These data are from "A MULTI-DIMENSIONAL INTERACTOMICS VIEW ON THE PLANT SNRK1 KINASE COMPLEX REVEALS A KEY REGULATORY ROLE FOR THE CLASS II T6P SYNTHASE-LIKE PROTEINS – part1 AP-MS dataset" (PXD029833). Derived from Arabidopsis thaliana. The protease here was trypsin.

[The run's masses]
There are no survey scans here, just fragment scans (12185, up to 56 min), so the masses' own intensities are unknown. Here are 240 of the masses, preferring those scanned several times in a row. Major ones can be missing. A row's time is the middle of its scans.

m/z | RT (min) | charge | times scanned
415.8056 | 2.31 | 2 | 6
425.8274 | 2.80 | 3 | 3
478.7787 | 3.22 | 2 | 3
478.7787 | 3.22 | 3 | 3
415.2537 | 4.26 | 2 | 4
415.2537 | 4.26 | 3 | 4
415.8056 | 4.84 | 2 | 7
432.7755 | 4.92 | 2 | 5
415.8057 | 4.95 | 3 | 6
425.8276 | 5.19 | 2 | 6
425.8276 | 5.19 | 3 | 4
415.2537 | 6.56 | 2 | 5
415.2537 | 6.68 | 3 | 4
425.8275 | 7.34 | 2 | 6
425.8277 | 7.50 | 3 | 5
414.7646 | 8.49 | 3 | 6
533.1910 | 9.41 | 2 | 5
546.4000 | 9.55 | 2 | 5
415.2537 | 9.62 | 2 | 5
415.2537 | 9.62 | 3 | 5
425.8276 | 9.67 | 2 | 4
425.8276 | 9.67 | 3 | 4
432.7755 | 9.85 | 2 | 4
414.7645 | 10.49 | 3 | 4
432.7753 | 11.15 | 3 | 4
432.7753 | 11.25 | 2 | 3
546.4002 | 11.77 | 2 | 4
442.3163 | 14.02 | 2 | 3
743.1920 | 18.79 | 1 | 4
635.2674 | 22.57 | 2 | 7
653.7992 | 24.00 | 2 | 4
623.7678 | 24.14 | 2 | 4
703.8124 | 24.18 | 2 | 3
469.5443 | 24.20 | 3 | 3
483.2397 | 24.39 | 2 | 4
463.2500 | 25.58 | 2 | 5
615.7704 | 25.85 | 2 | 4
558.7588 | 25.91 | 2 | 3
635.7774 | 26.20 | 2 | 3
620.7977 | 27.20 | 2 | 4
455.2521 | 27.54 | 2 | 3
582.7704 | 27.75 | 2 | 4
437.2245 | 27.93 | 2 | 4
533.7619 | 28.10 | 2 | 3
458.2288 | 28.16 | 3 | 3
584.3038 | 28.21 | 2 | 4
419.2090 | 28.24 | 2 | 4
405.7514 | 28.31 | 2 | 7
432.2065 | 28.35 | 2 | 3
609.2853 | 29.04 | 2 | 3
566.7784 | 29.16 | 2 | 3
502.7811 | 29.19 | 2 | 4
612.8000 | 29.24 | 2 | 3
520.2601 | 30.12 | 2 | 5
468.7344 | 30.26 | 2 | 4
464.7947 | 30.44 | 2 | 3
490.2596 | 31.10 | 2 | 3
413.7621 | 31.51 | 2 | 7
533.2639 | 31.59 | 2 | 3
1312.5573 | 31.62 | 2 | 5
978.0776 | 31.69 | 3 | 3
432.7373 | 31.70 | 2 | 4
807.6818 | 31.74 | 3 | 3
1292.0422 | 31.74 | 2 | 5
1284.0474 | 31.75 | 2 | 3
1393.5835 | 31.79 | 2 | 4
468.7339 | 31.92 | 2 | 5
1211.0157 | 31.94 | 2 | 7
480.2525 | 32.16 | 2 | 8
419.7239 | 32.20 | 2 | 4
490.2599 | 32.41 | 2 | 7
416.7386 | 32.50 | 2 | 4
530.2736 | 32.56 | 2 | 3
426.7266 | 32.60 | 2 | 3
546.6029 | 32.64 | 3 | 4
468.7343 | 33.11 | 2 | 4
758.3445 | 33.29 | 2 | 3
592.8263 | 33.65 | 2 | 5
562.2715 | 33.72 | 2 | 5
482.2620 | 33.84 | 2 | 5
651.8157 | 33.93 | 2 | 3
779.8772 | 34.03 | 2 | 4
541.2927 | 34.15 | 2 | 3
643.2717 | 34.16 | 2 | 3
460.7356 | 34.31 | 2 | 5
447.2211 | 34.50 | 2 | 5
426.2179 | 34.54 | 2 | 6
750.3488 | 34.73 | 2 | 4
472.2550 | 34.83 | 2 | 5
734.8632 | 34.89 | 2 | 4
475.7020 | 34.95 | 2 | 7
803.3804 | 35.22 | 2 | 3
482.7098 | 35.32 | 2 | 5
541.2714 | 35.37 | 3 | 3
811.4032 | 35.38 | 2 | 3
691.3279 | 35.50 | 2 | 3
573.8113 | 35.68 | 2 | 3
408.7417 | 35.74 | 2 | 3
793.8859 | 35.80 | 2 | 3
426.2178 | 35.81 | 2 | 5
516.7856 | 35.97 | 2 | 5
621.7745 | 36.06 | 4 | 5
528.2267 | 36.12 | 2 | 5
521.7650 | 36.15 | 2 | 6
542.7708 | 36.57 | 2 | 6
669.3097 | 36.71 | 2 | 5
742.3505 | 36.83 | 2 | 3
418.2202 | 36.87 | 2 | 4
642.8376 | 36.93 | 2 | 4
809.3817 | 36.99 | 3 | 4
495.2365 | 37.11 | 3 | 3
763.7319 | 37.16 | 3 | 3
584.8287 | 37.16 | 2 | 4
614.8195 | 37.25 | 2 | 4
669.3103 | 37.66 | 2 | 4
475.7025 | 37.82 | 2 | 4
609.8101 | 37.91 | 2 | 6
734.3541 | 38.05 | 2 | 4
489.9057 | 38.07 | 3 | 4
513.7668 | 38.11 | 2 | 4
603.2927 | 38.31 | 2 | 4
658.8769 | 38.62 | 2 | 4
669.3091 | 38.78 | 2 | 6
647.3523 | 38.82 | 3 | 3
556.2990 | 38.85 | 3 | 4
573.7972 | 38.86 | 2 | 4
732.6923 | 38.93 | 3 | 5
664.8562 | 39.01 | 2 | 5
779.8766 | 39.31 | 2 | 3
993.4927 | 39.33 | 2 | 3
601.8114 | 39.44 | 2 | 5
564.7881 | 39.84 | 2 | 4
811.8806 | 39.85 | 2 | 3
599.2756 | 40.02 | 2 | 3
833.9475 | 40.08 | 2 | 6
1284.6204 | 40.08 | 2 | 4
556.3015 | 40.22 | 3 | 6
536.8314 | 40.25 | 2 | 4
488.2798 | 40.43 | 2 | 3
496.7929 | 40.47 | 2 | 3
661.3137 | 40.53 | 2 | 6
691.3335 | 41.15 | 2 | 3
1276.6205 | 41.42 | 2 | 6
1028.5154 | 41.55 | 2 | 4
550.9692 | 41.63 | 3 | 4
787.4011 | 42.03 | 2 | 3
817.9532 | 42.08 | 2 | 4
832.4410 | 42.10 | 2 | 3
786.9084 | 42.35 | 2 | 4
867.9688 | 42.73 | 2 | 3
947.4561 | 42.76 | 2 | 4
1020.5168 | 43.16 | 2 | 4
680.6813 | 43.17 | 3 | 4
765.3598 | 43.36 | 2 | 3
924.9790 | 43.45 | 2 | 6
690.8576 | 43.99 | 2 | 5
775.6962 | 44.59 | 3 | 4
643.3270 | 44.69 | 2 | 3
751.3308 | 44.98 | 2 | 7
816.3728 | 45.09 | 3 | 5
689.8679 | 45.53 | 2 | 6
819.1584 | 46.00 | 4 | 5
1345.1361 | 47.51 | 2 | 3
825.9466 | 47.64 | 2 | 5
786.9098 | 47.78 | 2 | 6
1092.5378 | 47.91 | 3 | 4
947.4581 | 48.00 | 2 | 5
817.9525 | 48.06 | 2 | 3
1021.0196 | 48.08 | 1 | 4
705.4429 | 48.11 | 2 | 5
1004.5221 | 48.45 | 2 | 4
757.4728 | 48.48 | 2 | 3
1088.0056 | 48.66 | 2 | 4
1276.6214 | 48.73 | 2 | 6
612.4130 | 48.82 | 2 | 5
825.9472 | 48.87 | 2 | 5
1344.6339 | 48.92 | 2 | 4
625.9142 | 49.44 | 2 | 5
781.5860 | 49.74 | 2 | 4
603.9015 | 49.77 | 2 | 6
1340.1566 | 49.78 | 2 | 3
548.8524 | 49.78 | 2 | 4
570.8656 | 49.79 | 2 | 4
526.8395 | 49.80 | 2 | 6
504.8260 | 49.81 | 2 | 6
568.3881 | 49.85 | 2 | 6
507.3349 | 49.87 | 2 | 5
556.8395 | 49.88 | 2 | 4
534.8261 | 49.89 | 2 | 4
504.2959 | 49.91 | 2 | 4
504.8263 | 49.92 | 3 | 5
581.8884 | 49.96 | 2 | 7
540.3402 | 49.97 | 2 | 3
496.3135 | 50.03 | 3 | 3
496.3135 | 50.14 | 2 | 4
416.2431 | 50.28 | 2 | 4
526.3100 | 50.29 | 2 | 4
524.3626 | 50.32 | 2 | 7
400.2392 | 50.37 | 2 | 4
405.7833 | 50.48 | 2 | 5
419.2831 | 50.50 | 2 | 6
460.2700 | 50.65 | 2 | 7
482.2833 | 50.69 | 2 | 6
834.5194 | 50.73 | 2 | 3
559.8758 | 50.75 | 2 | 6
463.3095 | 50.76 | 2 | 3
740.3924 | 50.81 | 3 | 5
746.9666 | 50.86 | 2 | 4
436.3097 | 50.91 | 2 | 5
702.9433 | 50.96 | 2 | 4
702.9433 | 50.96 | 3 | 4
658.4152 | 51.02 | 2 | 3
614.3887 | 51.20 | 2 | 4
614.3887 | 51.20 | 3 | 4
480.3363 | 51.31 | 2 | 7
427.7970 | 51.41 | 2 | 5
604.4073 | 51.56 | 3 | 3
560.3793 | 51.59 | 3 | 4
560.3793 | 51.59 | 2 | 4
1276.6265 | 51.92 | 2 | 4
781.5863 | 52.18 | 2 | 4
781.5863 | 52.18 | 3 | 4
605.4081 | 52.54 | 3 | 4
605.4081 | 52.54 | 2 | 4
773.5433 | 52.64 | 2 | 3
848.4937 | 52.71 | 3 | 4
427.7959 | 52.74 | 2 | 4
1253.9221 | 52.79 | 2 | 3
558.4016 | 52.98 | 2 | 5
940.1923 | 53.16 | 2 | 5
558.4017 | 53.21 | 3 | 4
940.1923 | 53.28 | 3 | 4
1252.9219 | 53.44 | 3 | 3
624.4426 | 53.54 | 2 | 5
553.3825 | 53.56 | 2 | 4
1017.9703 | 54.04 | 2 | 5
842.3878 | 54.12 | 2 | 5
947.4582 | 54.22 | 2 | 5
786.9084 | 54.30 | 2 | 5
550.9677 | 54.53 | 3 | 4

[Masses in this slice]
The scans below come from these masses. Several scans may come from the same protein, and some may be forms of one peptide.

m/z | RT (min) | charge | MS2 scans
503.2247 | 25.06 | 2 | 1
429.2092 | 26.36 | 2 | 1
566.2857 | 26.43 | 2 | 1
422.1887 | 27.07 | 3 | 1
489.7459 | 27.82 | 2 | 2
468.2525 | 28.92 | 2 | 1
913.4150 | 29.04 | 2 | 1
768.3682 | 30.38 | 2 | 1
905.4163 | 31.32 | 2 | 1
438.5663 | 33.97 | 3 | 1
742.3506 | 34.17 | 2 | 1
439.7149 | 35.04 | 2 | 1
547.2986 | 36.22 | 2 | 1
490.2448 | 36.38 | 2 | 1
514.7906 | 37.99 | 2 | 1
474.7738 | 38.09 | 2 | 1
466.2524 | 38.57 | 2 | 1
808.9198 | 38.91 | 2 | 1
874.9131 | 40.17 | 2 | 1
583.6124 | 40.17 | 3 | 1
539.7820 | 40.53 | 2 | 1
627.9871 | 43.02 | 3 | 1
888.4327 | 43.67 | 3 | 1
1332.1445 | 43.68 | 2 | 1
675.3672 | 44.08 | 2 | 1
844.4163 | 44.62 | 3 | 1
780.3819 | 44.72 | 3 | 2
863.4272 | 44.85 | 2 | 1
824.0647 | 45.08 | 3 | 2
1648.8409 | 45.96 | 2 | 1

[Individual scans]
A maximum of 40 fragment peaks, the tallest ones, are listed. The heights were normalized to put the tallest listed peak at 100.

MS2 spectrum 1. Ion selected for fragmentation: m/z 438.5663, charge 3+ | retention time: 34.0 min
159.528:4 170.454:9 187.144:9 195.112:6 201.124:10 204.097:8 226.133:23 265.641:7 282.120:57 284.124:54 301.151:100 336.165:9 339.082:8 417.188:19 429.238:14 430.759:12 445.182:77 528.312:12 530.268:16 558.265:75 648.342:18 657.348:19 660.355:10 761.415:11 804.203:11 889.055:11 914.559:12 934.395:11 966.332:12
Possible peptides:
1. SGHYIVEVKPQG (almost certain, 99%)
From: Probable alpha,alpha-trehalose-phosphate synthase [UDP-forming] 7 (TPS7, Q9LMI0)
Peaks accounted for: 204.097 (y2); 282.120 (b3); 284.124 (y3-NH3); 301.151 (y3); 417.188 (a4); 429.238 (y4); 445.182 (b4); 528.312 (y5); 530.268 (a5); 558.265 (b5); 657.348 (precursor 2+)

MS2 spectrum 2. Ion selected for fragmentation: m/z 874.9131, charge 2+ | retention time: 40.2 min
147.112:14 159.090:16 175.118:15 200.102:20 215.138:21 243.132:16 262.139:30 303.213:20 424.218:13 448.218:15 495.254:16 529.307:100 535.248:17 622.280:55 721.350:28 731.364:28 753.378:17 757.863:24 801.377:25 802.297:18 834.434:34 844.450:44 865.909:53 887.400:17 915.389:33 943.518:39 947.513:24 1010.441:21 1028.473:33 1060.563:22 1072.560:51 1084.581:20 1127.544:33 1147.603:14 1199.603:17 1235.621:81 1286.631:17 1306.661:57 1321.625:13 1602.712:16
Possible peptides:
1. FSNNSDHLLVSSWDK (almost certain, 99%)
From: Mitotic checkpoint protein BUB3.1 (BUB3.1, Q9LJN8) (or a close relative)
Peaks accounted for: 147.112 (y1); 159.090 (W immonium); 262.139 (y2); 448.218 (y3); 535.248 (y4); 622.280 (y5); 721.350 (y6); 757.863 (y13 2+); 801.377 (y14 2+); 834.434 (y7); 865.909 (precursor-H2O 2+); 887.400 (a8); 915.389 (b8); 947.513 (y8); 1028.473 (b9); 1084.581 (y9); 1127.544 (b10); 1199.603 (y10); 1286.631 (y11); 1602.712 (b14)
Looks chimeric with: ELAQAYEVLSDPEKR (2+), giving 175.118 (y1); 243.132 (b2); 303.213 (y2); 529.307 (y4); 731.364 (y6); 844.450 (y7); 943.518 (y8); 1072.560 (y9); 1235.621 (y10); 1306.661 (y11)

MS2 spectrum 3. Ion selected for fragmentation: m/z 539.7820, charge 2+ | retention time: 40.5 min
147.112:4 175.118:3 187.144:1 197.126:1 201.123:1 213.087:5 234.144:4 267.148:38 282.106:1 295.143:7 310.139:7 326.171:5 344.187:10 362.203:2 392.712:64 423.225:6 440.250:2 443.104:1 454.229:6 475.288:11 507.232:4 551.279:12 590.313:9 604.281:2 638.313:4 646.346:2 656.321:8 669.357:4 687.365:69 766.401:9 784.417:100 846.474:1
Possible peptides:
1. FFPPDLQSK (almost certain, 99%)
From: Probable alpha,alpha-trehalose-phosphate synthase [UDP-forming] 7 (TPS7, Q9LMI0)
Peaks accounted for: 147.112 (y1); 213.087 (int PD); 234.144 (y2); 267.148 (a2); 295.143 (b2); 310.139 (int PPD); 326.171 (int PDL); 344.187 (y6 2+); 362.203 (y3); 392.712 (y7 2+); 423.225 (int PPDL); 454.229 (int PDLQ); 475.288 (y4); 551.279 (int PPDLQ); 590.313 (y5); 604.281 (b5); 638.313 (int PPDLQS); 669.357 (y6-H2O); 687.365 (y6); 766.401 (y7-H2O); 784.417 (y7)

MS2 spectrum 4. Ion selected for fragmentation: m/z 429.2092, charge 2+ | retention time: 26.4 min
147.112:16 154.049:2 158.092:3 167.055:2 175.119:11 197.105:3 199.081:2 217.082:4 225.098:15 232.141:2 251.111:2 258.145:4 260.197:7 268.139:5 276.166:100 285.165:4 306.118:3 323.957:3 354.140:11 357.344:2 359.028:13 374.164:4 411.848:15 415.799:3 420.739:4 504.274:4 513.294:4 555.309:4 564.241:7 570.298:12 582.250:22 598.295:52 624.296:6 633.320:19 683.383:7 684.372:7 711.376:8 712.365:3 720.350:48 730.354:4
Possible peptides:
1. HSEIDTR (almost certain, 99%)
From: T23J18.15 (Q9LPY6)
Peaks accounted for: 158.092 (y1-NH3); 175.119 (y1); 197.105 (a2); 217.082 (int SE); 225.098 (b2); 276.166 (y2); 354.140 (b3); 374.164 (y3-NH3); 504.274 (y4); 564.241 (b5-H2O); 582.250 (b5); 633.320 (y5); 720.350 (y6)

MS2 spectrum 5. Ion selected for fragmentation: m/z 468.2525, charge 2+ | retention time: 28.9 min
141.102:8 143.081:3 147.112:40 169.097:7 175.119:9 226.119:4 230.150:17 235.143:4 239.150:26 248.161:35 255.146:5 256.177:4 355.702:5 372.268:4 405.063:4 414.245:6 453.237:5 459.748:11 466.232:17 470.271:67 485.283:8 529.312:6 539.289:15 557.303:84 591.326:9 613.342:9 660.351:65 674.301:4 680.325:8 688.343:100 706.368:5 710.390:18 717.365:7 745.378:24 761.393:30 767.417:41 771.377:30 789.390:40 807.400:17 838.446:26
Possible peptides:
1. VRVDSMTK (almost certain, 98%)
From: T-complex protein 1 subunit beta (CCT2, Q940P8)
Peaks accounted for: 147.112 (y1); 230.150 (y2-H2O); 239.150 (b2-NH3); 248.161 (y2); 256.177 (b2); 466.232 (y4); 470.271 (b4); 539.289 (b5-H2O); 557.303 (b5); 660.351 (a6); 680.325 (y6); 688.343 (b6); 761.393 (a7); 771.377 (b7-H2O); 789.390 (b7)

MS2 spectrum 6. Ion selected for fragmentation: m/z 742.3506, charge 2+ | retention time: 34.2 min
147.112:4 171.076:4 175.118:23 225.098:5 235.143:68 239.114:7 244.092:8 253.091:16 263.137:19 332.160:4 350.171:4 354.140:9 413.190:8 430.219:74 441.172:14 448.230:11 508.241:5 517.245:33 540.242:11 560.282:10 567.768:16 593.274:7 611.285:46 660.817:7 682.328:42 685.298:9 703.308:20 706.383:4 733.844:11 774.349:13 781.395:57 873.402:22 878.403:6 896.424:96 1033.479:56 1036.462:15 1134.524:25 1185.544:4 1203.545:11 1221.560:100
Possible peptides:
1. YVSTHDVAYWSR (almost certain, 99%)
From: Probable alpha,alpha-trehalose-phosphate synthase [UDP-forming] 7 (TPS7, Q9LMI0)
Peaks accounted for: 175.118 (y1); 225.098 (int HD-CO); 235.143 (a2); 239.114 (int TH); 253.091 (int HD); 263.137 (b2); 332.160 (b3-H2O); 350.171 (b3); 354.140 (int THD); 430.219 (y3-H2O); 441.172 (int STHD); 448.230 (y3); 508.241 (y8-H2O 2+); 517.245 (y8 2+); 567.768 (y9 2+); 593.274 (y4-H2O); 611.285 (y4); 660.817 (y11 2+); 682.328 (y5); 685.298 (b6-H2O); 703.308 (b6); 733.844 (precursor-NH3 2+); 781.395 (y6); 873.402 (b8); 878.403 (y7-H2O); 896.424 (y7); 1033.479 (y8); 1036.462 (b9); 1134.524 (y9); 1203.545 (y10-H2O); 1221.560 (y10)

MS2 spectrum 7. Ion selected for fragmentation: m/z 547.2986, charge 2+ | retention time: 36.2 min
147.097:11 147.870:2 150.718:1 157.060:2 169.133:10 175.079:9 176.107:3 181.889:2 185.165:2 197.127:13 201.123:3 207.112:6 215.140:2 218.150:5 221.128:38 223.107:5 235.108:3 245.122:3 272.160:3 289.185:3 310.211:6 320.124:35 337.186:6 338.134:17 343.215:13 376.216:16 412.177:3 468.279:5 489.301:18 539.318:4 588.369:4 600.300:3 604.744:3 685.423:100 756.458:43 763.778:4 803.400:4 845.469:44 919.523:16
Possible peptides:
1. SSYAPVISAAK (almost certain, 99%)
From: Tubulin alpha-5 chain (TUBA5, B9DHQ0)
Peaks accounted for: 157.060 (b2-H2O); 169.133 (int PV-CO); 197.127 (int PV); 201.123 (y2-NH3); 207.112 (int YA-CO); 218.150 (y2); 235.108 (int YA); 272.160 (y3-NH3); 289.185 (y3); 310.211 (int PVI); 320.124 (b3-H2O); 338.134 (b3); 343.215 (y7 2+); 376.216 (y4); 468.279 (int PVISA); 489.301 (y5); 539.318 (int PVISAA); 588.369 (y6); 685.423 (y7); 756.458 (y8); 919.523 (y9)

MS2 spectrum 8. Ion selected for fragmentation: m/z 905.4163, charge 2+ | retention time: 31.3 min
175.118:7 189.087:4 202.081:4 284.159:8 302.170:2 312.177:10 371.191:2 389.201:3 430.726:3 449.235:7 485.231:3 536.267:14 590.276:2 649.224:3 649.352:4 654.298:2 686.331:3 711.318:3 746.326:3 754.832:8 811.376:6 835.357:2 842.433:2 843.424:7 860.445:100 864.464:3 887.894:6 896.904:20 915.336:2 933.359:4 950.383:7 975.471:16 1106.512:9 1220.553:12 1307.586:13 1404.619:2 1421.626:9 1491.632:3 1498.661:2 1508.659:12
Possible peptides:
1. STLSNSNMDPNLSHHR (almost certain, 99%)
From: UTP:RNA uridylyltransferase 1 (URT1, O64642)
Peaks accounted for: 175.118 (y1); 189.087 (b2); 202.081 (int SN); 284.159 (b3-H2O); 302.170 (b3); 312.177 (y2); 371.191 (b4-H2O); 389.201 (b4); 449.235 (y3); 485.231 (b5-H2O); 536.267 (y4); 590.276 (b6); 649.352 (y5); 654.298 (y11 2+); 686.331 (int PNLSHH); 711.318 (y12 2+); 746.326 (y13-NH3 2+); 754.832 (y13 2+); 811.376 (y14 2+); 835.357 (b8); 842.433 (y7-H2O); 843.424 (y7-NH3); 860.445 (y7); 896.904 (precursor-NH3 2+); 933.359 (b9-NH3); 950.383 (b9); 975.471 (y8); 1106.512 (y9); 1220.553 (y10); 1307.586 (y11); 1421.626 (y12); 1491.632 (y13-NH3); 1498.661 (b14); 1508.659 (y13)

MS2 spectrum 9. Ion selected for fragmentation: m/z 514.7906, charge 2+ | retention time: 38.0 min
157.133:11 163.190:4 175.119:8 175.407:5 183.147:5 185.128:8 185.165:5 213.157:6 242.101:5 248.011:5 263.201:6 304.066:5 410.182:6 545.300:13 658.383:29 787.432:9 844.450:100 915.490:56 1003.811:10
Possible peptides:
1. LEQLQELR (highly likely, 90%)
From: Receptor-like protein 45 (RLP45, F4J9A8)
Peaks accounted for: 175.119 (y1); 545.300 (y4); 658.383 (y5); 915.490 (y7)

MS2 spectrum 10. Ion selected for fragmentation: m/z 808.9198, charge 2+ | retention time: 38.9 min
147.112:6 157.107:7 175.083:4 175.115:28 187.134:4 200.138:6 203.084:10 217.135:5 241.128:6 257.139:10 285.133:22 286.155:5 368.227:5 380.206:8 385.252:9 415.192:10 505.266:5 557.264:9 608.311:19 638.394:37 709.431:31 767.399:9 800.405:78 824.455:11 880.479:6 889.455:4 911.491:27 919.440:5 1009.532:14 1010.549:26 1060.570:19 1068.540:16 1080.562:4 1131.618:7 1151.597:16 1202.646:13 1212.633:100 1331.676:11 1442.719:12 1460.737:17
Possible peptides:
1. REEAAPLIEAAYQR (almost certain, 99%)
From: Eukaryotic translation initiation factor 3 subunit A (TIF3A1, Q9LD55)
Peaks accounted for: 157.107 (y1-H2O); 175.115 (y1); 415.192 (b3); 505.266 (b9 2+); 557.264 (b5); 608.311 (y5); 767.399 (b7); 800.405 (precursor-NH3 2+); 880.479 (b8); 1009.532 (b9); 1060.570 (y9); 1080.562 (b10); 1131.618 (y10); 1151.597 (b11); 1202.646 (y11); 1331.676 (y12); 1442.719 (b13); 1460.737 (y13)

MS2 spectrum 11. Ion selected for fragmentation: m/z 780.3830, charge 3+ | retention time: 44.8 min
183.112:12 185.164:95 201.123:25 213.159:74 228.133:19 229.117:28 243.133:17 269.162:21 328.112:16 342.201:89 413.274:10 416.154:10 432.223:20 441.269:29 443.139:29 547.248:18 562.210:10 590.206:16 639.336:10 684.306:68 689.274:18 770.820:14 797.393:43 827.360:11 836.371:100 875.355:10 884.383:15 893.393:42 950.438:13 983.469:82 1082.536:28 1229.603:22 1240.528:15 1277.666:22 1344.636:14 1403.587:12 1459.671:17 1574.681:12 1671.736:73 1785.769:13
Possible peptides:
1. VIEVINPDDDFVWIHDYHL (almost certain, 99%)
From: Probable alpha,alpha-trehalose-phosphate synthase [UDP-forming] 7 (TPS7, Q9LMI0)
Peaks accounted for: 185.164 (a2); 201.123 (int EV-CO); 213.159 (b2); 228.133 (int IN); 229.117 (int EV); 243.133 (int IE); 269.162 (y2); 328.112 (int PDD); 342.201 (b3); 413.274 (a4); 416.154 (int HDY); 432.223 (y3); 441.269 (b4); 443.139 (int PDDD); 547.248 (y4); 590.206 (int PDDDF); 684.306 (y5); 689.274 (int PDDDFV); 797.393 (y6); 827.360 (y13-H2O 2+); 836.371 (y13 2+); 884.383 (y14-H2O 2+); 893.393 (y14 2+); 983.469 (y7); 1082.536 (y8); 1229.603 (y9); 1344.636 (y10); 1574.681 (y12); 1671.736 (y13); 1785.769 (y14)

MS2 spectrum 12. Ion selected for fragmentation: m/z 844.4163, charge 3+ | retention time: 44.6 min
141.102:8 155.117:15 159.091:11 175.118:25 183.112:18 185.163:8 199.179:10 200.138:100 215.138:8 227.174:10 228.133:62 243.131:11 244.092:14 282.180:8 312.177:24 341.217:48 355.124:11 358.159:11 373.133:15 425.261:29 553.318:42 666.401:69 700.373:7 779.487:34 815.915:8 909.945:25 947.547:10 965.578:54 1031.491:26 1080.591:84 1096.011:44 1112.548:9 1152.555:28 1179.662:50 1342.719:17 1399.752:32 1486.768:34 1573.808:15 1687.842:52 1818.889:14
Possible peptides:
1. NLIEDQMGGSSGYVDWILQLHR (almost certain, 99%)
From: Protein transport protein SEC24 A (SEC24A, Q9SFU0)
Peaks accounted for: 159.091 (W immonium); 175.118 (y1); 199.179 (int LI-CO); 200.138 (a2); 215.138 (int IE-CO); 227.174 (int LI); 228.133 (b2); 243.131 (int IE); 244.092 (int DQ); 312.177 (y2); 341.217 (b3); 355.124 (int EDQ-H2O); 358.159 (int IED); 373.133 (int EDQ); 425.261 (y3); 553.318 (y4); 666.401 (y5); 700.373 (y11 2+); 779.487 (y6); 815.915 (y14 2+); 909.945 (y16 2+); 1031.491 (y18 2+); 1080.591 (y8); 1096.011 (y19 2+); 1152.555 (y20 2+); 1179.662 (y9); 1342.719 (y10); 1399.752 (y11); 1486.768 (y12); 1573.808 (y13); 1687.842 (y15); 1818.889 (y16)

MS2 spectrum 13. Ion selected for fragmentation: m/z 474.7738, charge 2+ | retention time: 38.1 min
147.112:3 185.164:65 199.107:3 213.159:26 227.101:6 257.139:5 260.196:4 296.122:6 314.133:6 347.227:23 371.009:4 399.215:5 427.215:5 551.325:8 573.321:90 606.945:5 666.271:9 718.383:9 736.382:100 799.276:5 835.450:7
Possible peptides:
1. LVYPESLK (almost certain, 99%)
From: Protein transport protein SEC24 A (SEC24A, Q9SFU0)
Peaks accounted for: 147.112 (y1); 185.164 (a2); 199.107 (int PE-CO); 213.159 (b2); 227.101 (int PE); 260.196 (y2); 296.122 (int PES-H2O); 314.133 (int PES); 347.227 (y3); 427.215 (int PESL); 573.321 (y5); 736.382 (y6); 835.450 (y7)

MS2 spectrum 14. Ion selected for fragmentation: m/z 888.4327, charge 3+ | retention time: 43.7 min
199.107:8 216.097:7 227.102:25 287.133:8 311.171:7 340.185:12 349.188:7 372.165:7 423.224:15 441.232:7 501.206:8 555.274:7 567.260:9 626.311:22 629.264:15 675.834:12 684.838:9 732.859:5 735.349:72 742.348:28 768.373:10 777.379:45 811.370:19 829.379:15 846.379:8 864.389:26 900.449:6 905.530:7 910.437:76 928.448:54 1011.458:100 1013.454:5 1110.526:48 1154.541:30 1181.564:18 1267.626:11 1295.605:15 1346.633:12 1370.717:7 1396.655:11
Possible peptides:
1. AYHEQLSVPEITNAVFEPASMMAK (almost certain, 99%)
From: Tubulin alpha-5 chain (TUBA5, B9DHQ0)
Peaks accounted for: 199.107 (int PE-CO); 216.097 (int TN); 227.102 (int PE); 287.133 (int TNA); 340.185 (int PEI); 349.188 (y3); 372.165 (b3); 441.232 (int PEIT); 501.206 (b4); 555.274 (int PEITN); 567.260 (y5); 626.311 (int PEITNA); 629.264 (b5); 675.834 (b12-H2O 2+); 684.838 (b12 2+); 732.859 (b13-H2O 2+); 735.349 (y7); 742.348 (b6); 768.373 (b14-H2O 2+); 777.379 (b14 2+); 811.370 (b7-H2O); 829.379 (b7); 846.379 (y8-H2O); 864.389 (y8); 900.449 (b16 2+); 910.437 (b8-H2O); 928.448 (b8); 1011.458 (y9); 1110.526 (y10); 1154.541 (b10); 1181.564 (y11); 1267.626 (b11); 1295.605 (y12); 1396.655 (y13)

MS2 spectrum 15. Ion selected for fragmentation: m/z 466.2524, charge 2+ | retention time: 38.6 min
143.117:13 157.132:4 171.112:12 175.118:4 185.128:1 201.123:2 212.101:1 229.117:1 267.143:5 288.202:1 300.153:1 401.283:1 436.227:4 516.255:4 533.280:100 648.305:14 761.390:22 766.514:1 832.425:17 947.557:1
Possible peptides:
1. VALDPNFR (almost certain, 99%)
From: Probable alpha,alpha-trehalose-phosphate synthase [UDP-forming] 7 (TPS7, Q9LMI0) (or a close relative)
Peaks accounted for: 143.117 (a2); 157.132 (int AL-CO); 171.112 (b2); 175.118 (y1); 185.128 (int AL); 201.123 (int LD-CO); 212.101 (int PN); 229.117 (int LD); 267.143 (y4 2+); 300.153 (int ALD); 436.227 (y3); 516.255 (y4-NH3); 533.280 (y4); 648.305 (y5); 761.390 (y6); 832.425 (y7)

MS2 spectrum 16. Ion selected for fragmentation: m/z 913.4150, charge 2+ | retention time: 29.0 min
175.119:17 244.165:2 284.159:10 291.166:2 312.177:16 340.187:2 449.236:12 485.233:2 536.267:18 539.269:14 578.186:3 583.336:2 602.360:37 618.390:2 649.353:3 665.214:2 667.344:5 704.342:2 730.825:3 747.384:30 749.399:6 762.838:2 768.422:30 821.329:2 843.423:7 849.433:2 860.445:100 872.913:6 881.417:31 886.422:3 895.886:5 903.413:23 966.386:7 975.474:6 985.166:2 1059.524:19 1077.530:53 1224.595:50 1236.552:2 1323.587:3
Relative to scan 8, this peptide measures about 16.00 Da heavier. Shared peaks include scan 8's y1, y2, y3, y4, y5, y7 and y8. Shifted by that mass, divided by the ion's charge: scan 8's b9 to 966.386, y10 to 1236.552, y11 to 1323.587, y13 2+ to 762.838.
Possible peptides:
1. STLSNSNM(ox)DPNLSHHR (almost certain, 99%)
From: UTP:RNA uridylyltransferase 1 (URT1, O64642)
Peaks accounted for: 175.119 (y1); 284.159 (b3-H2O); 312.177 (y2); 449.236 (y3); 485.233 (b5-H2O); 536.267 (y4); 649.353 (y5); 762.838 (y13 2+); 843.423 (y7-NH3); 860.445 (y7); 881.417 (precursor-CH4SO 2+); 966.386 (b9); 975.474 (y8); 1236.552 (y10); 1323.587 (y11)

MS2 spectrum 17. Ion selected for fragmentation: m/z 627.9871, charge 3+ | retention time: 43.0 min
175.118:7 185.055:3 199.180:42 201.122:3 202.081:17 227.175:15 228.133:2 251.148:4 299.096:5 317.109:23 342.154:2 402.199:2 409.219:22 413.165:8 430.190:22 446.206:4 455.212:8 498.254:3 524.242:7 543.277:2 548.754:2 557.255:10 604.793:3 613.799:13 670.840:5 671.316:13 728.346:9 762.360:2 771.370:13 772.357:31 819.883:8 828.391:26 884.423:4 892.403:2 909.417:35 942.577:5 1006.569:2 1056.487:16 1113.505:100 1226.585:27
Possible peptides:
1. LLNSDLIGFHTFDYAR (almost certain, 99%)
From: Probable alpha,alpha-trehalose-phosphate synthase [UDP-forming] 7 (TPS7, Q9LMI0) (or a close relative)
Peaks accounted for: 175.118 (y1); 199.180 (a2); 202.081 (int NS); 227.175 (b2); 228.133 (int LN); 299.096 (int NSD-H2O); 317.109 (int NSD); 342.154 (int GFH); 409.219 (y3); 430.190 (int LNSD); 446.206 (y7-H2O 2+); 455.212 (y7 2+); 524.242 (y4); 543.277 (b5); 557.255 (y9 2+); 604.793 (y10-H2O 2+); 613.799 (y10 2+); 671.316 (y5); 762.360 (y13-H2O 2+); 771.370 (y13 2+); 772.357 (y6); 819.883 (y14-NH3 2+); 828.391 (y14 2+); 909.417 (y7); 1056.487 (y8); 1113.505 (y9); 1226.585 (y10)

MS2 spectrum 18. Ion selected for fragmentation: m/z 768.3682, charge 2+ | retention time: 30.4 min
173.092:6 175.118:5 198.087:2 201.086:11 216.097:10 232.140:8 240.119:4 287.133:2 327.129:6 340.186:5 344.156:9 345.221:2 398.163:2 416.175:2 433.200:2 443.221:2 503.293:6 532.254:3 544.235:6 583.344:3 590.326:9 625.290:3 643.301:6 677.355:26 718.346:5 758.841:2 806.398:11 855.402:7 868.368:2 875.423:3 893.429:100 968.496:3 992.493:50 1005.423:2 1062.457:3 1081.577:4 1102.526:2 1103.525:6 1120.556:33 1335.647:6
Possible peptides:
1. AESQQVSESSGTIGR (almost certain, 99%)
From: Exocyst complex component SEC10a (SEC10a, X5JA13) (or a close relative)
Peaks accounted for: 173.092 (a2); 175.118 (y1); 198.087 (int SQ-H2O); 201.086 (b2); 216.097 (int SQ); 232.140 (y2); 344.156 (int SQQ); 345.221 (y3); 398.163 (b4-H2O); 416.175 (b4); 443.221 (int SQQV); 503.293 (y5); 544.235 (b5); 590.326 (y6); 625.290 (b6-H2O); 643.301 (b6); 677.355 (y7); 806.398 (y8); 875.423 (y9-H2O); 893.429 (y9); 992.493 (y10); 1103.525 (y11-NH3); 1120.556 (y11); 1335.647 (y13)

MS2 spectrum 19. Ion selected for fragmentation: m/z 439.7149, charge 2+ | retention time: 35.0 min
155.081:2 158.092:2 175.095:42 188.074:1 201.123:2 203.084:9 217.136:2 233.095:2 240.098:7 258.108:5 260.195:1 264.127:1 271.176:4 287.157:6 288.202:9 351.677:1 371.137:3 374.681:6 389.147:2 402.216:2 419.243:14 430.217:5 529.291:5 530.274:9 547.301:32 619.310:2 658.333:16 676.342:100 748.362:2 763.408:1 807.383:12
Possible peptides:
1. AMEQMLR (almost certain, 99%)
From: Probable alpha,alpha-trehalose-phosphate synthase [UDP-forming] 7 (TPS7, Q9LMI0)
Peaks accounted for: 158.092 (y1-NH3); 203.084 (b2); 240.098 (int EQ-H2O); 258.108 (int EQ); 271.176 (y2-NH3); 288.202 (y2); 371.137 (int MEQ-H2O); 389.147 (int MEQ); 402.216 (y3-NH3); 419.243 (y3); 529.291 (y4-H2O); 530.274 (y4-NH3); 547.301 (y4); 658.333 (y5-H2O); 676.342 (y5); 807.383 (y6)

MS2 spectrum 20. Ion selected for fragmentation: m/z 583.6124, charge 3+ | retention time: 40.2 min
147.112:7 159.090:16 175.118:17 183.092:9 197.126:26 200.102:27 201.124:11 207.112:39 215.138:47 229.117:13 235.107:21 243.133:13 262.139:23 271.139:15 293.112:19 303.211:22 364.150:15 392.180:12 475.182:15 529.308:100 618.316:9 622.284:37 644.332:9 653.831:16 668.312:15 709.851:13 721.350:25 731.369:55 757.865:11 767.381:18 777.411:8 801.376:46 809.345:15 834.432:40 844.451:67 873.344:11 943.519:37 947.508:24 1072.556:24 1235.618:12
Same neutral mass as scan 2, at another charge and at about the same time. Recurring here: scan 2's y1, y2, y5, y6, y7, y8, y13 2+ and y14 2+.
Possible peptides:
1. FSNNSDHLLVSSWDK (almost certain, 99%)
From: Mitotic checkpoint protein BUB3.1 (BUB3.1, Q9LJN8) (or a close relative)
Peaks accounted for: 147.112 (y1); 159.090 (W immonium); 207.112 (a2); 235.107 (b2); 262.139 (y2); 622.284 (y5); 721.350 (y6); 757.865 (y13 2+); 801.376 (y14 2+); 834.432 (y7); 947.508 (y8)
Looks chimeric with: ELAQAYEVLSDPEKR (3+), giving 175.118 (y1); 243.133 (b2); 303.211 (y2); 529.308 (y4); 644.332 (y5); 731.369 (y6); 844.451 (y7); 943.519 (y8); 1072.556 (y9); 1235.618 (y10)

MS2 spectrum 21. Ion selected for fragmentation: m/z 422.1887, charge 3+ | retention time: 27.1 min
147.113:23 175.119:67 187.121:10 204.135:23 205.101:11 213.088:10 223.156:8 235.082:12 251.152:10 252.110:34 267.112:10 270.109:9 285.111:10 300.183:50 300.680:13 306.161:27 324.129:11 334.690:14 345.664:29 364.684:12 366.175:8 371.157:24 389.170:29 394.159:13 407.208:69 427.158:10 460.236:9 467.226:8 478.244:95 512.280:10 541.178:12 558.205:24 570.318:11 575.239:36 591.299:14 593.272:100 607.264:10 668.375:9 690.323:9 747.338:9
Possible peptides:
1. NHHEGPDATMR (almost certain, 99%)
From: DExH-box ATP-dependent RNA helicase DExH12 (BRR2A, Q9SYP1)
Peaks accounted for: 175.119 (y1); 213.088 (int PD); 235.082 (b2-NH3); 252.110 (b2); 267.112 (int HE); 270.109 (int GPD); 306.161 (y2); 324.129 (int HEG); 345.664 (y6 2+); 371.157 (b3-H2O); 389.170 (b3); 394.159 (b7 2+); 407.208 (y3); 460.236 (y4-H2O); 478.244 (y4); 558.205 (b5-NH3); 575.239 (b5); 593.272 (y5); 690.323 (y6); 747.338 (y7)

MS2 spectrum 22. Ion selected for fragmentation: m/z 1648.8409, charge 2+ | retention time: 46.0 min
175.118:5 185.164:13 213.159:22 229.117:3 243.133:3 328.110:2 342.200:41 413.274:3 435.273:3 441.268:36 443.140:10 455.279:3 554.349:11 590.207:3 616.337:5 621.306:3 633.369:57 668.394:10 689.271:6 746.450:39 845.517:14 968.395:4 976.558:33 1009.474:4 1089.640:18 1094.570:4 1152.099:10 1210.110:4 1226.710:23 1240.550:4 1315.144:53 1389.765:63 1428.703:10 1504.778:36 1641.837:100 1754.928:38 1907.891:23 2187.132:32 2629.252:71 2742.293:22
Against scan 11, the neutral mass is about 957.54 Da heavier. Recurring here: that scan's b2, b3 and b4. Shifted by that mass: scan 11's y2 to 1226.710 (y10 here), y3 to 1389.765 (y11 here), y4 to 1504.778 (y12 here), y5 to 1641.837 (y13 here), y6 to 1754.928 (y14 here).
Possible peptides:
1. VIEVINPDDDFVWIHDYHLMVLPTFLR (almost certain, 99%)
From: Probable alpha,alpha-trehalose-phosphate synthase [UDP-forming] 7 (TPS7, Q9LMI0)
Peaks accounted for: 175.118 (y1); 185.164 (a2); 213.159 (b2); 229.117 (int EV); 243.133 (int IE); 328.110 (int PDD); 342.200 (b3); 413.274 (a4); 435.273 (y3); 441.268 (b4); 443.140 (int PDDD); 554.349 (b5); 590.207 (int PDDDF); 616.337 (y5-NH3); 633.369 (y5); 668.394 (b6); 689.271 (int PDDDFV); 746.450 (y6); 845.517 (y7); 976.558 (y8); 1089.640 (y9); 1226.710 (y10); 1240.550 (b11-NH3); 1315.144 (y21 2+); 1389.765 (y11); 1428.703 (y23 2+); 1504.778 (y12); 1641.837 (y13); 1754.928 (y14); 1907.891 (b16); 2187.132 (y17); 2629.252 (y21)

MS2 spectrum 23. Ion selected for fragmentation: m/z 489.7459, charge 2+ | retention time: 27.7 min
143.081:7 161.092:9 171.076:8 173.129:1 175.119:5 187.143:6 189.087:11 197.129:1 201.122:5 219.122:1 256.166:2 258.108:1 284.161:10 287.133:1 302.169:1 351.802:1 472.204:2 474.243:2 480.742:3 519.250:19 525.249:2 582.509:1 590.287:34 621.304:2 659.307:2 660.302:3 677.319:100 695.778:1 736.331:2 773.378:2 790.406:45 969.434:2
Possible peptides:
1. STLSASQER (almost certain, 99%)
From: Uncharacterized protein (At2g45520, A0A178VWY9)
Peaks accounted for: 161.092 (a2); 171.076 (b2-H2O); 173.129 (int LS-CO); 175.119 (y1); 189.087 (b2); 201.122 (int LS); 258.108 (int QE); 284.161 (b3-H2O); 287.133 (y2-NH3); 302.169 (b3); 480.742 (precursor-H2O 2+); 519.250 (y4); 590.287 (y5); 659.307 (y6-H2O); 677.319 (y6); 773.378 (y7-NH3); 790.406 (y7)

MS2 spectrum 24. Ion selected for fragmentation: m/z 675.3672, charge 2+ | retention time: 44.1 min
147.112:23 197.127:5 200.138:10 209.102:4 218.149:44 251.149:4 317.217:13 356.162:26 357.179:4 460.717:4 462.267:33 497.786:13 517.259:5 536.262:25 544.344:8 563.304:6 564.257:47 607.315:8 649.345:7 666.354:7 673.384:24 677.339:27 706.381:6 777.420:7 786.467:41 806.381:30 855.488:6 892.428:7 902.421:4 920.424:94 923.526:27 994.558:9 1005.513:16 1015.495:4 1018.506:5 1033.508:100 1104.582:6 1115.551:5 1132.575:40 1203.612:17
Possible peptides:
1. (pyro)-QLMAHLENLVAK (almost certain, 99%)
From: UTP:RNA uridylyltransferase 1 (URT1, O64642)
Peaks accounted for: 147.112 (y1); 197.127 (a2); 200.138 (y2-H2O); 209.102 (int AH); 218.149 (y2); 251.149 (int HL); 317.217 (y3); 356.162 (b3); 460.717 (b8 2+); 462.267 (y8 2+); 497.786 (y9 2+); 517.259 (b9 2+); 536.262 (a5); 544.344 (y5); 563.304 (y10 2+); 564.257 (b5); 649.345 (a6); 666.354 (precursor-H2O 2+); 673.384 (y6); 677.339 (b6); 786.467 (y7); 806.381 (b7); 892.428 (a8); 902.421 (b8-H2O); 920.424 (b8); 923.526 (y8); 994.558 (y9); 1005.513 (a9); 1015.495 (b9-H2O); 1033.508 (b9); 1104.582 (a10); 1115.551 (b10-NH3); 1132.575 (b10); 1203.612 (b11)

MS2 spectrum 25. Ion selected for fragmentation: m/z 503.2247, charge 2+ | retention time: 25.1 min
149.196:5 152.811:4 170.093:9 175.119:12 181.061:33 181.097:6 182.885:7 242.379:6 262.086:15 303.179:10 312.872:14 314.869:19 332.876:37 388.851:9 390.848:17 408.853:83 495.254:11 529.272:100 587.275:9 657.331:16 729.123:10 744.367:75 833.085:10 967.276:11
Possible peptides:
1. NM(ox)SQPEQR (almost certain, 99%)
From: Mitotic checkpoint protein BUB3.1 (BUB3.1, Q9LJN8) (or a close relative)
Peaks accounted for: 175.119 (y1); 262.086 (b2); 303.179 (y2); 529.272 (y4); 657.331 (y5); 744.367 (y6)

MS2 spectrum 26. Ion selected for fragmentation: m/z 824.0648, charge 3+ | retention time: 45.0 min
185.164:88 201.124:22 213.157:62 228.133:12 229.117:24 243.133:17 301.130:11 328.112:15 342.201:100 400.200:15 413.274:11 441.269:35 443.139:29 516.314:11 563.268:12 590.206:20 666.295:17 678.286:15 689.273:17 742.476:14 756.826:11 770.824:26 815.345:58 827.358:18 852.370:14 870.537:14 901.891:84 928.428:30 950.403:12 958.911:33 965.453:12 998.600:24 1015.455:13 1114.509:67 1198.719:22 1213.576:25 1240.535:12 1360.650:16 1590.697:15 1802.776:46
Relative to scan 11, the neutral mass is about 131.05 Da heavier. The peaks in common include that scan's b2, b3 and b4. Moved by the same mass: scan 11's y2 to 400.200 (y3 here), y3 to 563.268 (y4 here), y4 to 678.286 (y5 here), y5 to 815.345 (y6 here), y6 to 928.428 (y7 here).
Possible peptides:
1. VIEVINPDDDFVWIHDYHLM (almost certain, 99%)
From: Probable alpha,alpha-trehalose-phosphate synthase [UDP-forming] 7 (TPS7, Q9LMI0)
Peaks accounted for: 185.164 (a2); 201.124 (int EV-CO); 213.157 (b2); 228.133 (int IN); 229.117 (int EV); 243.133 (int IE); 301.130 (int YH); 328.112 (int PDD); 342.201 (b3); 400.200 (y3); 413.274 (a4); 441.269 (b4); 443.139 (int PDDD); 563.268 (y4); 590.206 (int PDDDF); 678.286 (y5); 689.273 (int PDDDFV); 815.345 (y6); 901.891 (y14 2+); 928.428 (y7); 950.403 (y15-NH3 2+); 958.911 (y15 2+); 1015.455 (y16 2+); 1114.509 (y8); 1213.576 (y9); 1360.650 (y10); 1590.697 (y12); 1802.776 (y14)

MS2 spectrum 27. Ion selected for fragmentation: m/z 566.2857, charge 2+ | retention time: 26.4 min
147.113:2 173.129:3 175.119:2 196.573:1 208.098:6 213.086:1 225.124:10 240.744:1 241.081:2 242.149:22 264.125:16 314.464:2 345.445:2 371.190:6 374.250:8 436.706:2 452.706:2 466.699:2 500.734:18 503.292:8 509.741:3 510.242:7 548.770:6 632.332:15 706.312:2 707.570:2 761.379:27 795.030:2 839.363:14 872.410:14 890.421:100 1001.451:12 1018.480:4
Possible peptides:
1. LQEEEEARK (almost certain, 99%)
From: Eukaryotic translation initiation factor 3 subunit A (TIF3A1, Q9LD55)
Peaks accounted for: 147.113 (y1); 225.124 (b2-NH3); 242.149 (b2); 371.190 (b3); 374.250 (y3); 436.706 (y7-H2O 2+); 500.734 (y8-H2O 2+); 503.292 (y4); 509.741 (y8 2+); 632.332 (y5); 761.379 (y6); 872.410 (y7-H2O); 890.421 (y7); 1001.451 (y8-NH3); 1018.480 (y8)

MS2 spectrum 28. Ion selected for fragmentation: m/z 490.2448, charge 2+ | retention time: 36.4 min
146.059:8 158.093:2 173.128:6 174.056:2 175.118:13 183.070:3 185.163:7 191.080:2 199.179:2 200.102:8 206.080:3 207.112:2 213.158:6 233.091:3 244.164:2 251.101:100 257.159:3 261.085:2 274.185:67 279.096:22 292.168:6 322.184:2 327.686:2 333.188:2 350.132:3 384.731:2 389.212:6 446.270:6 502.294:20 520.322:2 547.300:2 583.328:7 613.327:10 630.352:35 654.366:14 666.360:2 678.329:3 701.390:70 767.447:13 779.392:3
Possible peptides:
1. DYAQIDVR (almost certain, 99%)
From: UTP:RNA uridylyltransferase 1 (URT1, O64642)
Peaks accounted for: 158.093 (y1-NH3); 175.118 (y1); 200.102 (int AQ); 251.101 (a2); 257.159 (y2-NH3); 261.085 (b2-H2O); 274.185 (y2); 279.096 (b2); 350.132 (b3); 389.212 (y3); 502.294 (y4); 613.327 (y5-NH3); 630.352 (y5); 701.390 (y6)

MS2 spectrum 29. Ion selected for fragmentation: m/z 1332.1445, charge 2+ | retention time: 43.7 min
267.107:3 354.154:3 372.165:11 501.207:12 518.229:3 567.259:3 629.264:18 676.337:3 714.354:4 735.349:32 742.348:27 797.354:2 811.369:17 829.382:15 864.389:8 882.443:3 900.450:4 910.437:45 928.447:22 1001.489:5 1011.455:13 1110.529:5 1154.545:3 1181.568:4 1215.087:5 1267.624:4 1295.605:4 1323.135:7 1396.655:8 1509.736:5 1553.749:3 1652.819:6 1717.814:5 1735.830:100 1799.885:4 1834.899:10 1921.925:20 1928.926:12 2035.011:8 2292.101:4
Same neutral mass as scan 14, at another charge and at about the same time. Recurring here: that scan's y5, y7, y8, y9, y10, y11, y12 and y13.
Possible peptides:
1. AYHEQLSVPEITNAVFEPASMMAK (almost certain, 99%)
From: Tubulin alpha-5 chain (TUBA5, B9DHQ0)
Peaks accounted for: 267.107 (int HE); 354.154 (b3-H2O); 372.165 (b3); 501.207 (b4); 567.259 (y5); 629.264 (b5); 714.354 (a6); 735.349 (y7); 742.348 (b6); 811.369 (b7-H2O); 829.382 (b7); 864.389 (y8); 900.450 (b16 2+); 910.437 (b8-H2O); 928.447 (b8); 1011.455 (y9); 1110.529 (y10); 1154.545 (b10); 1181.568 (y11); 1215.087 (y22 2+); 1267.624 (b11); 1295.605 (y12); 1323.135 (precursor-H2O 2+); 1396.655 (y13); 1509.736 (y14); 1553.749 (b14); 1652.819 (b15); 1717.814 (y16-H2O); 1735.830 (y16); 1799.885 (b16); 1834.899 (y17); 1921.925 (y18); 1928.926 (b17); 2035.011 (y19); 2292.101 (y21)

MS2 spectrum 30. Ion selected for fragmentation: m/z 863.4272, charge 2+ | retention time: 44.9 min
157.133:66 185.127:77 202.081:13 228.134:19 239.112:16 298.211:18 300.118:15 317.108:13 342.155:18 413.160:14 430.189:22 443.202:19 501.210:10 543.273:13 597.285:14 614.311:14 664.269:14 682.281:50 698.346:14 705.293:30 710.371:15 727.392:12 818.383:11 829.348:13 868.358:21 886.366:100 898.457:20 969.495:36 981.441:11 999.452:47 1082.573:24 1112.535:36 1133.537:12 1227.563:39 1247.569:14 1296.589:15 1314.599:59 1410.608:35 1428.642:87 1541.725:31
Possible peptides:
1. ALLNSDLIGFHTFDY (almost certain, 99%)
From: Probable alpha,alpha-trehalose-phosphate synthase [UDP-forming] 7 (TPS7, Q9LMI0) (or a close relative)
Peaks accounted for: 157.133 (a2); 185.127 (b2); 202.081 (int NS); 228.134 (int LN); 239.112 (int HT); 298.211 (b3); 317.108 (int NSD); 342.155 (int GFH); 430.189 (int LNSD); 443.202 (int GFHT); 501.210 (int HTFD); 597.285 (b6-NH3); 614.311 (b6); 664.269 (y5-H2O); 682.281 (y5); 710.371 (b7-NH3); 727.392 (b7); 829.348 (y6); 868.358 (y7-H2O); 886.366 (y7); 981.441 (y8-H2O); 999.452 (y8); 1112.535 (y9); 1227.563 (y10); 1296.589 (y11-H2O); 1314.599 (y11); 1428.642 (y12); 1541.725 (y13)

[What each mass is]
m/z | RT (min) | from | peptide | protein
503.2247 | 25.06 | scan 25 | NM(ox)SQPEQR | BUB3.1 (or a close relative)
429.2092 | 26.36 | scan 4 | HSEIDTR | T23J18.15 (Q9LPY6)
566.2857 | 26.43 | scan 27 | LQEEEEARK | TIF3A1
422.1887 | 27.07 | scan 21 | NHHEGPDATMR | BRR2A
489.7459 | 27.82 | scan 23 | STLSASQER | Uncharacterized protein (A0A178VWY9)
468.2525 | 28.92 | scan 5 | VRVDSMTK | CCT2
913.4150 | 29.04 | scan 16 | STLSNSNM(ox)DPNLSHHR | URT1
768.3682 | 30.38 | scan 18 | AESQQVSESSGTIGR | SEC10a (or a close relative)
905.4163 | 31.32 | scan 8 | STLSNSNMDPNLSHHR | URT1
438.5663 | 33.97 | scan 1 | SGHYIVEVKPQG | TPS7
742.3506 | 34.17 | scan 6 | YVSTHDVAYWSR | TPS7
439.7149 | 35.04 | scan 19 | AMEQMLR | TPS7
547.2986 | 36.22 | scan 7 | SSYAPVISAAK | TUBA5
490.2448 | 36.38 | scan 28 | DYAQIDVR | URT1
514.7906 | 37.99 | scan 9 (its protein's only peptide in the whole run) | LEQLQELR | RLP45 (rests on one peptide)
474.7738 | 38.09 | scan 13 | LVYPESLK | SEC24A
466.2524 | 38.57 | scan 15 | VALDPNFR | TPS7 (or a close relative)
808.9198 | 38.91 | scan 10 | REEAAPLIEAAYQR | TIF3A1
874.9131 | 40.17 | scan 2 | FSNNSDHLLVSSWDK | BUB3.1 (or a close relative)
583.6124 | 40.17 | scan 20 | FSNNSDHLLVSSWDK | BUB3.1 (or a close relative)
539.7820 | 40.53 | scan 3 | FFPPDLQSK | TPS7
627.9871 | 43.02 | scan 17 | LLNSDLIGFHTFDYAR | TPS7 (or a close relative)
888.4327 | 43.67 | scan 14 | AYHEQLSVPEITNAVFEPASMMAK | TUBA5
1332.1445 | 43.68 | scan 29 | AYHEQLSVPEITNAVFEPASMMAK | TUBA5
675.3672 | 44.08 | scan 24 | (pyro)-QLMAHLENLVAK | URT1
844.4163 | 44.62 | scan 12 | NLIEDQMGGSSGYVDWILQLHR | SEC24A
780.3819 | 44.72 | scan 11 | VIEVINPDDDFVWIHDYHL | TPS7
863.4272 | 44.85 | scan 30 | ALLNSDLIGFHTFDY | TPS7 (or a close relative)
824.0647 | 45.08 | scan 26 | VIEVINPDDDFVWIHDYHLM | TPS7
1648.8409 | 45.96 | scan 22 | VIEVINPDDDFVWIHDYHLMVLPTFLR | TPS7

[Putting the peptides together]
- Scans 1, 3, 6, 11, 15, 17, 19, 22, 26 and 30: 10 peptides of Probable alpha,alpha-trehalose-phosphate synthase [UDP-forming] 7 (TPS7, Q9LMI0). These scans cover residues 134-142, 189-215, 249-265, 353-359, 521-532, 562-569 and 738-749 of its 851 residues. 3 of the peptides could also come from a close relative.
- Scans 2, 20 and 25: 2 peptides of Mitotic checkpoint protein BUB3.1 (BUB3.1, Q9LJN8). These scans cover residues 25-39 and 173-180 of its 340 residues. Each could also come from a close relative.
- Scans 7, 14 and 29: 2 peptides of Tubulin alpha-5 chain (TUBA5, B9DHQ0). These scans cover residues 270-304 of its 450 residues.
- Scans 8, 16, 24 and 28: 3 peptides of UTP:RNA uridylyltransferase 1 (URT1, O64642). These scans cover residues 192-207, 457-468 and 564-571 of its 764 residues.
- Scans 10 and 27: 2 peptides of Eukaryotic translation initiation factor 3 subunit A (TIF3A1, Q9LD55). These scans cover residues 696-709 and 807-815 of its 987 residues.
- Scans 12 and 13: 2 peptides of Protein transport protein SEC24 A (SEC24A, Q9SFU0). These scans cover residues 833-840 and 1012-1033 of its 1038 residues.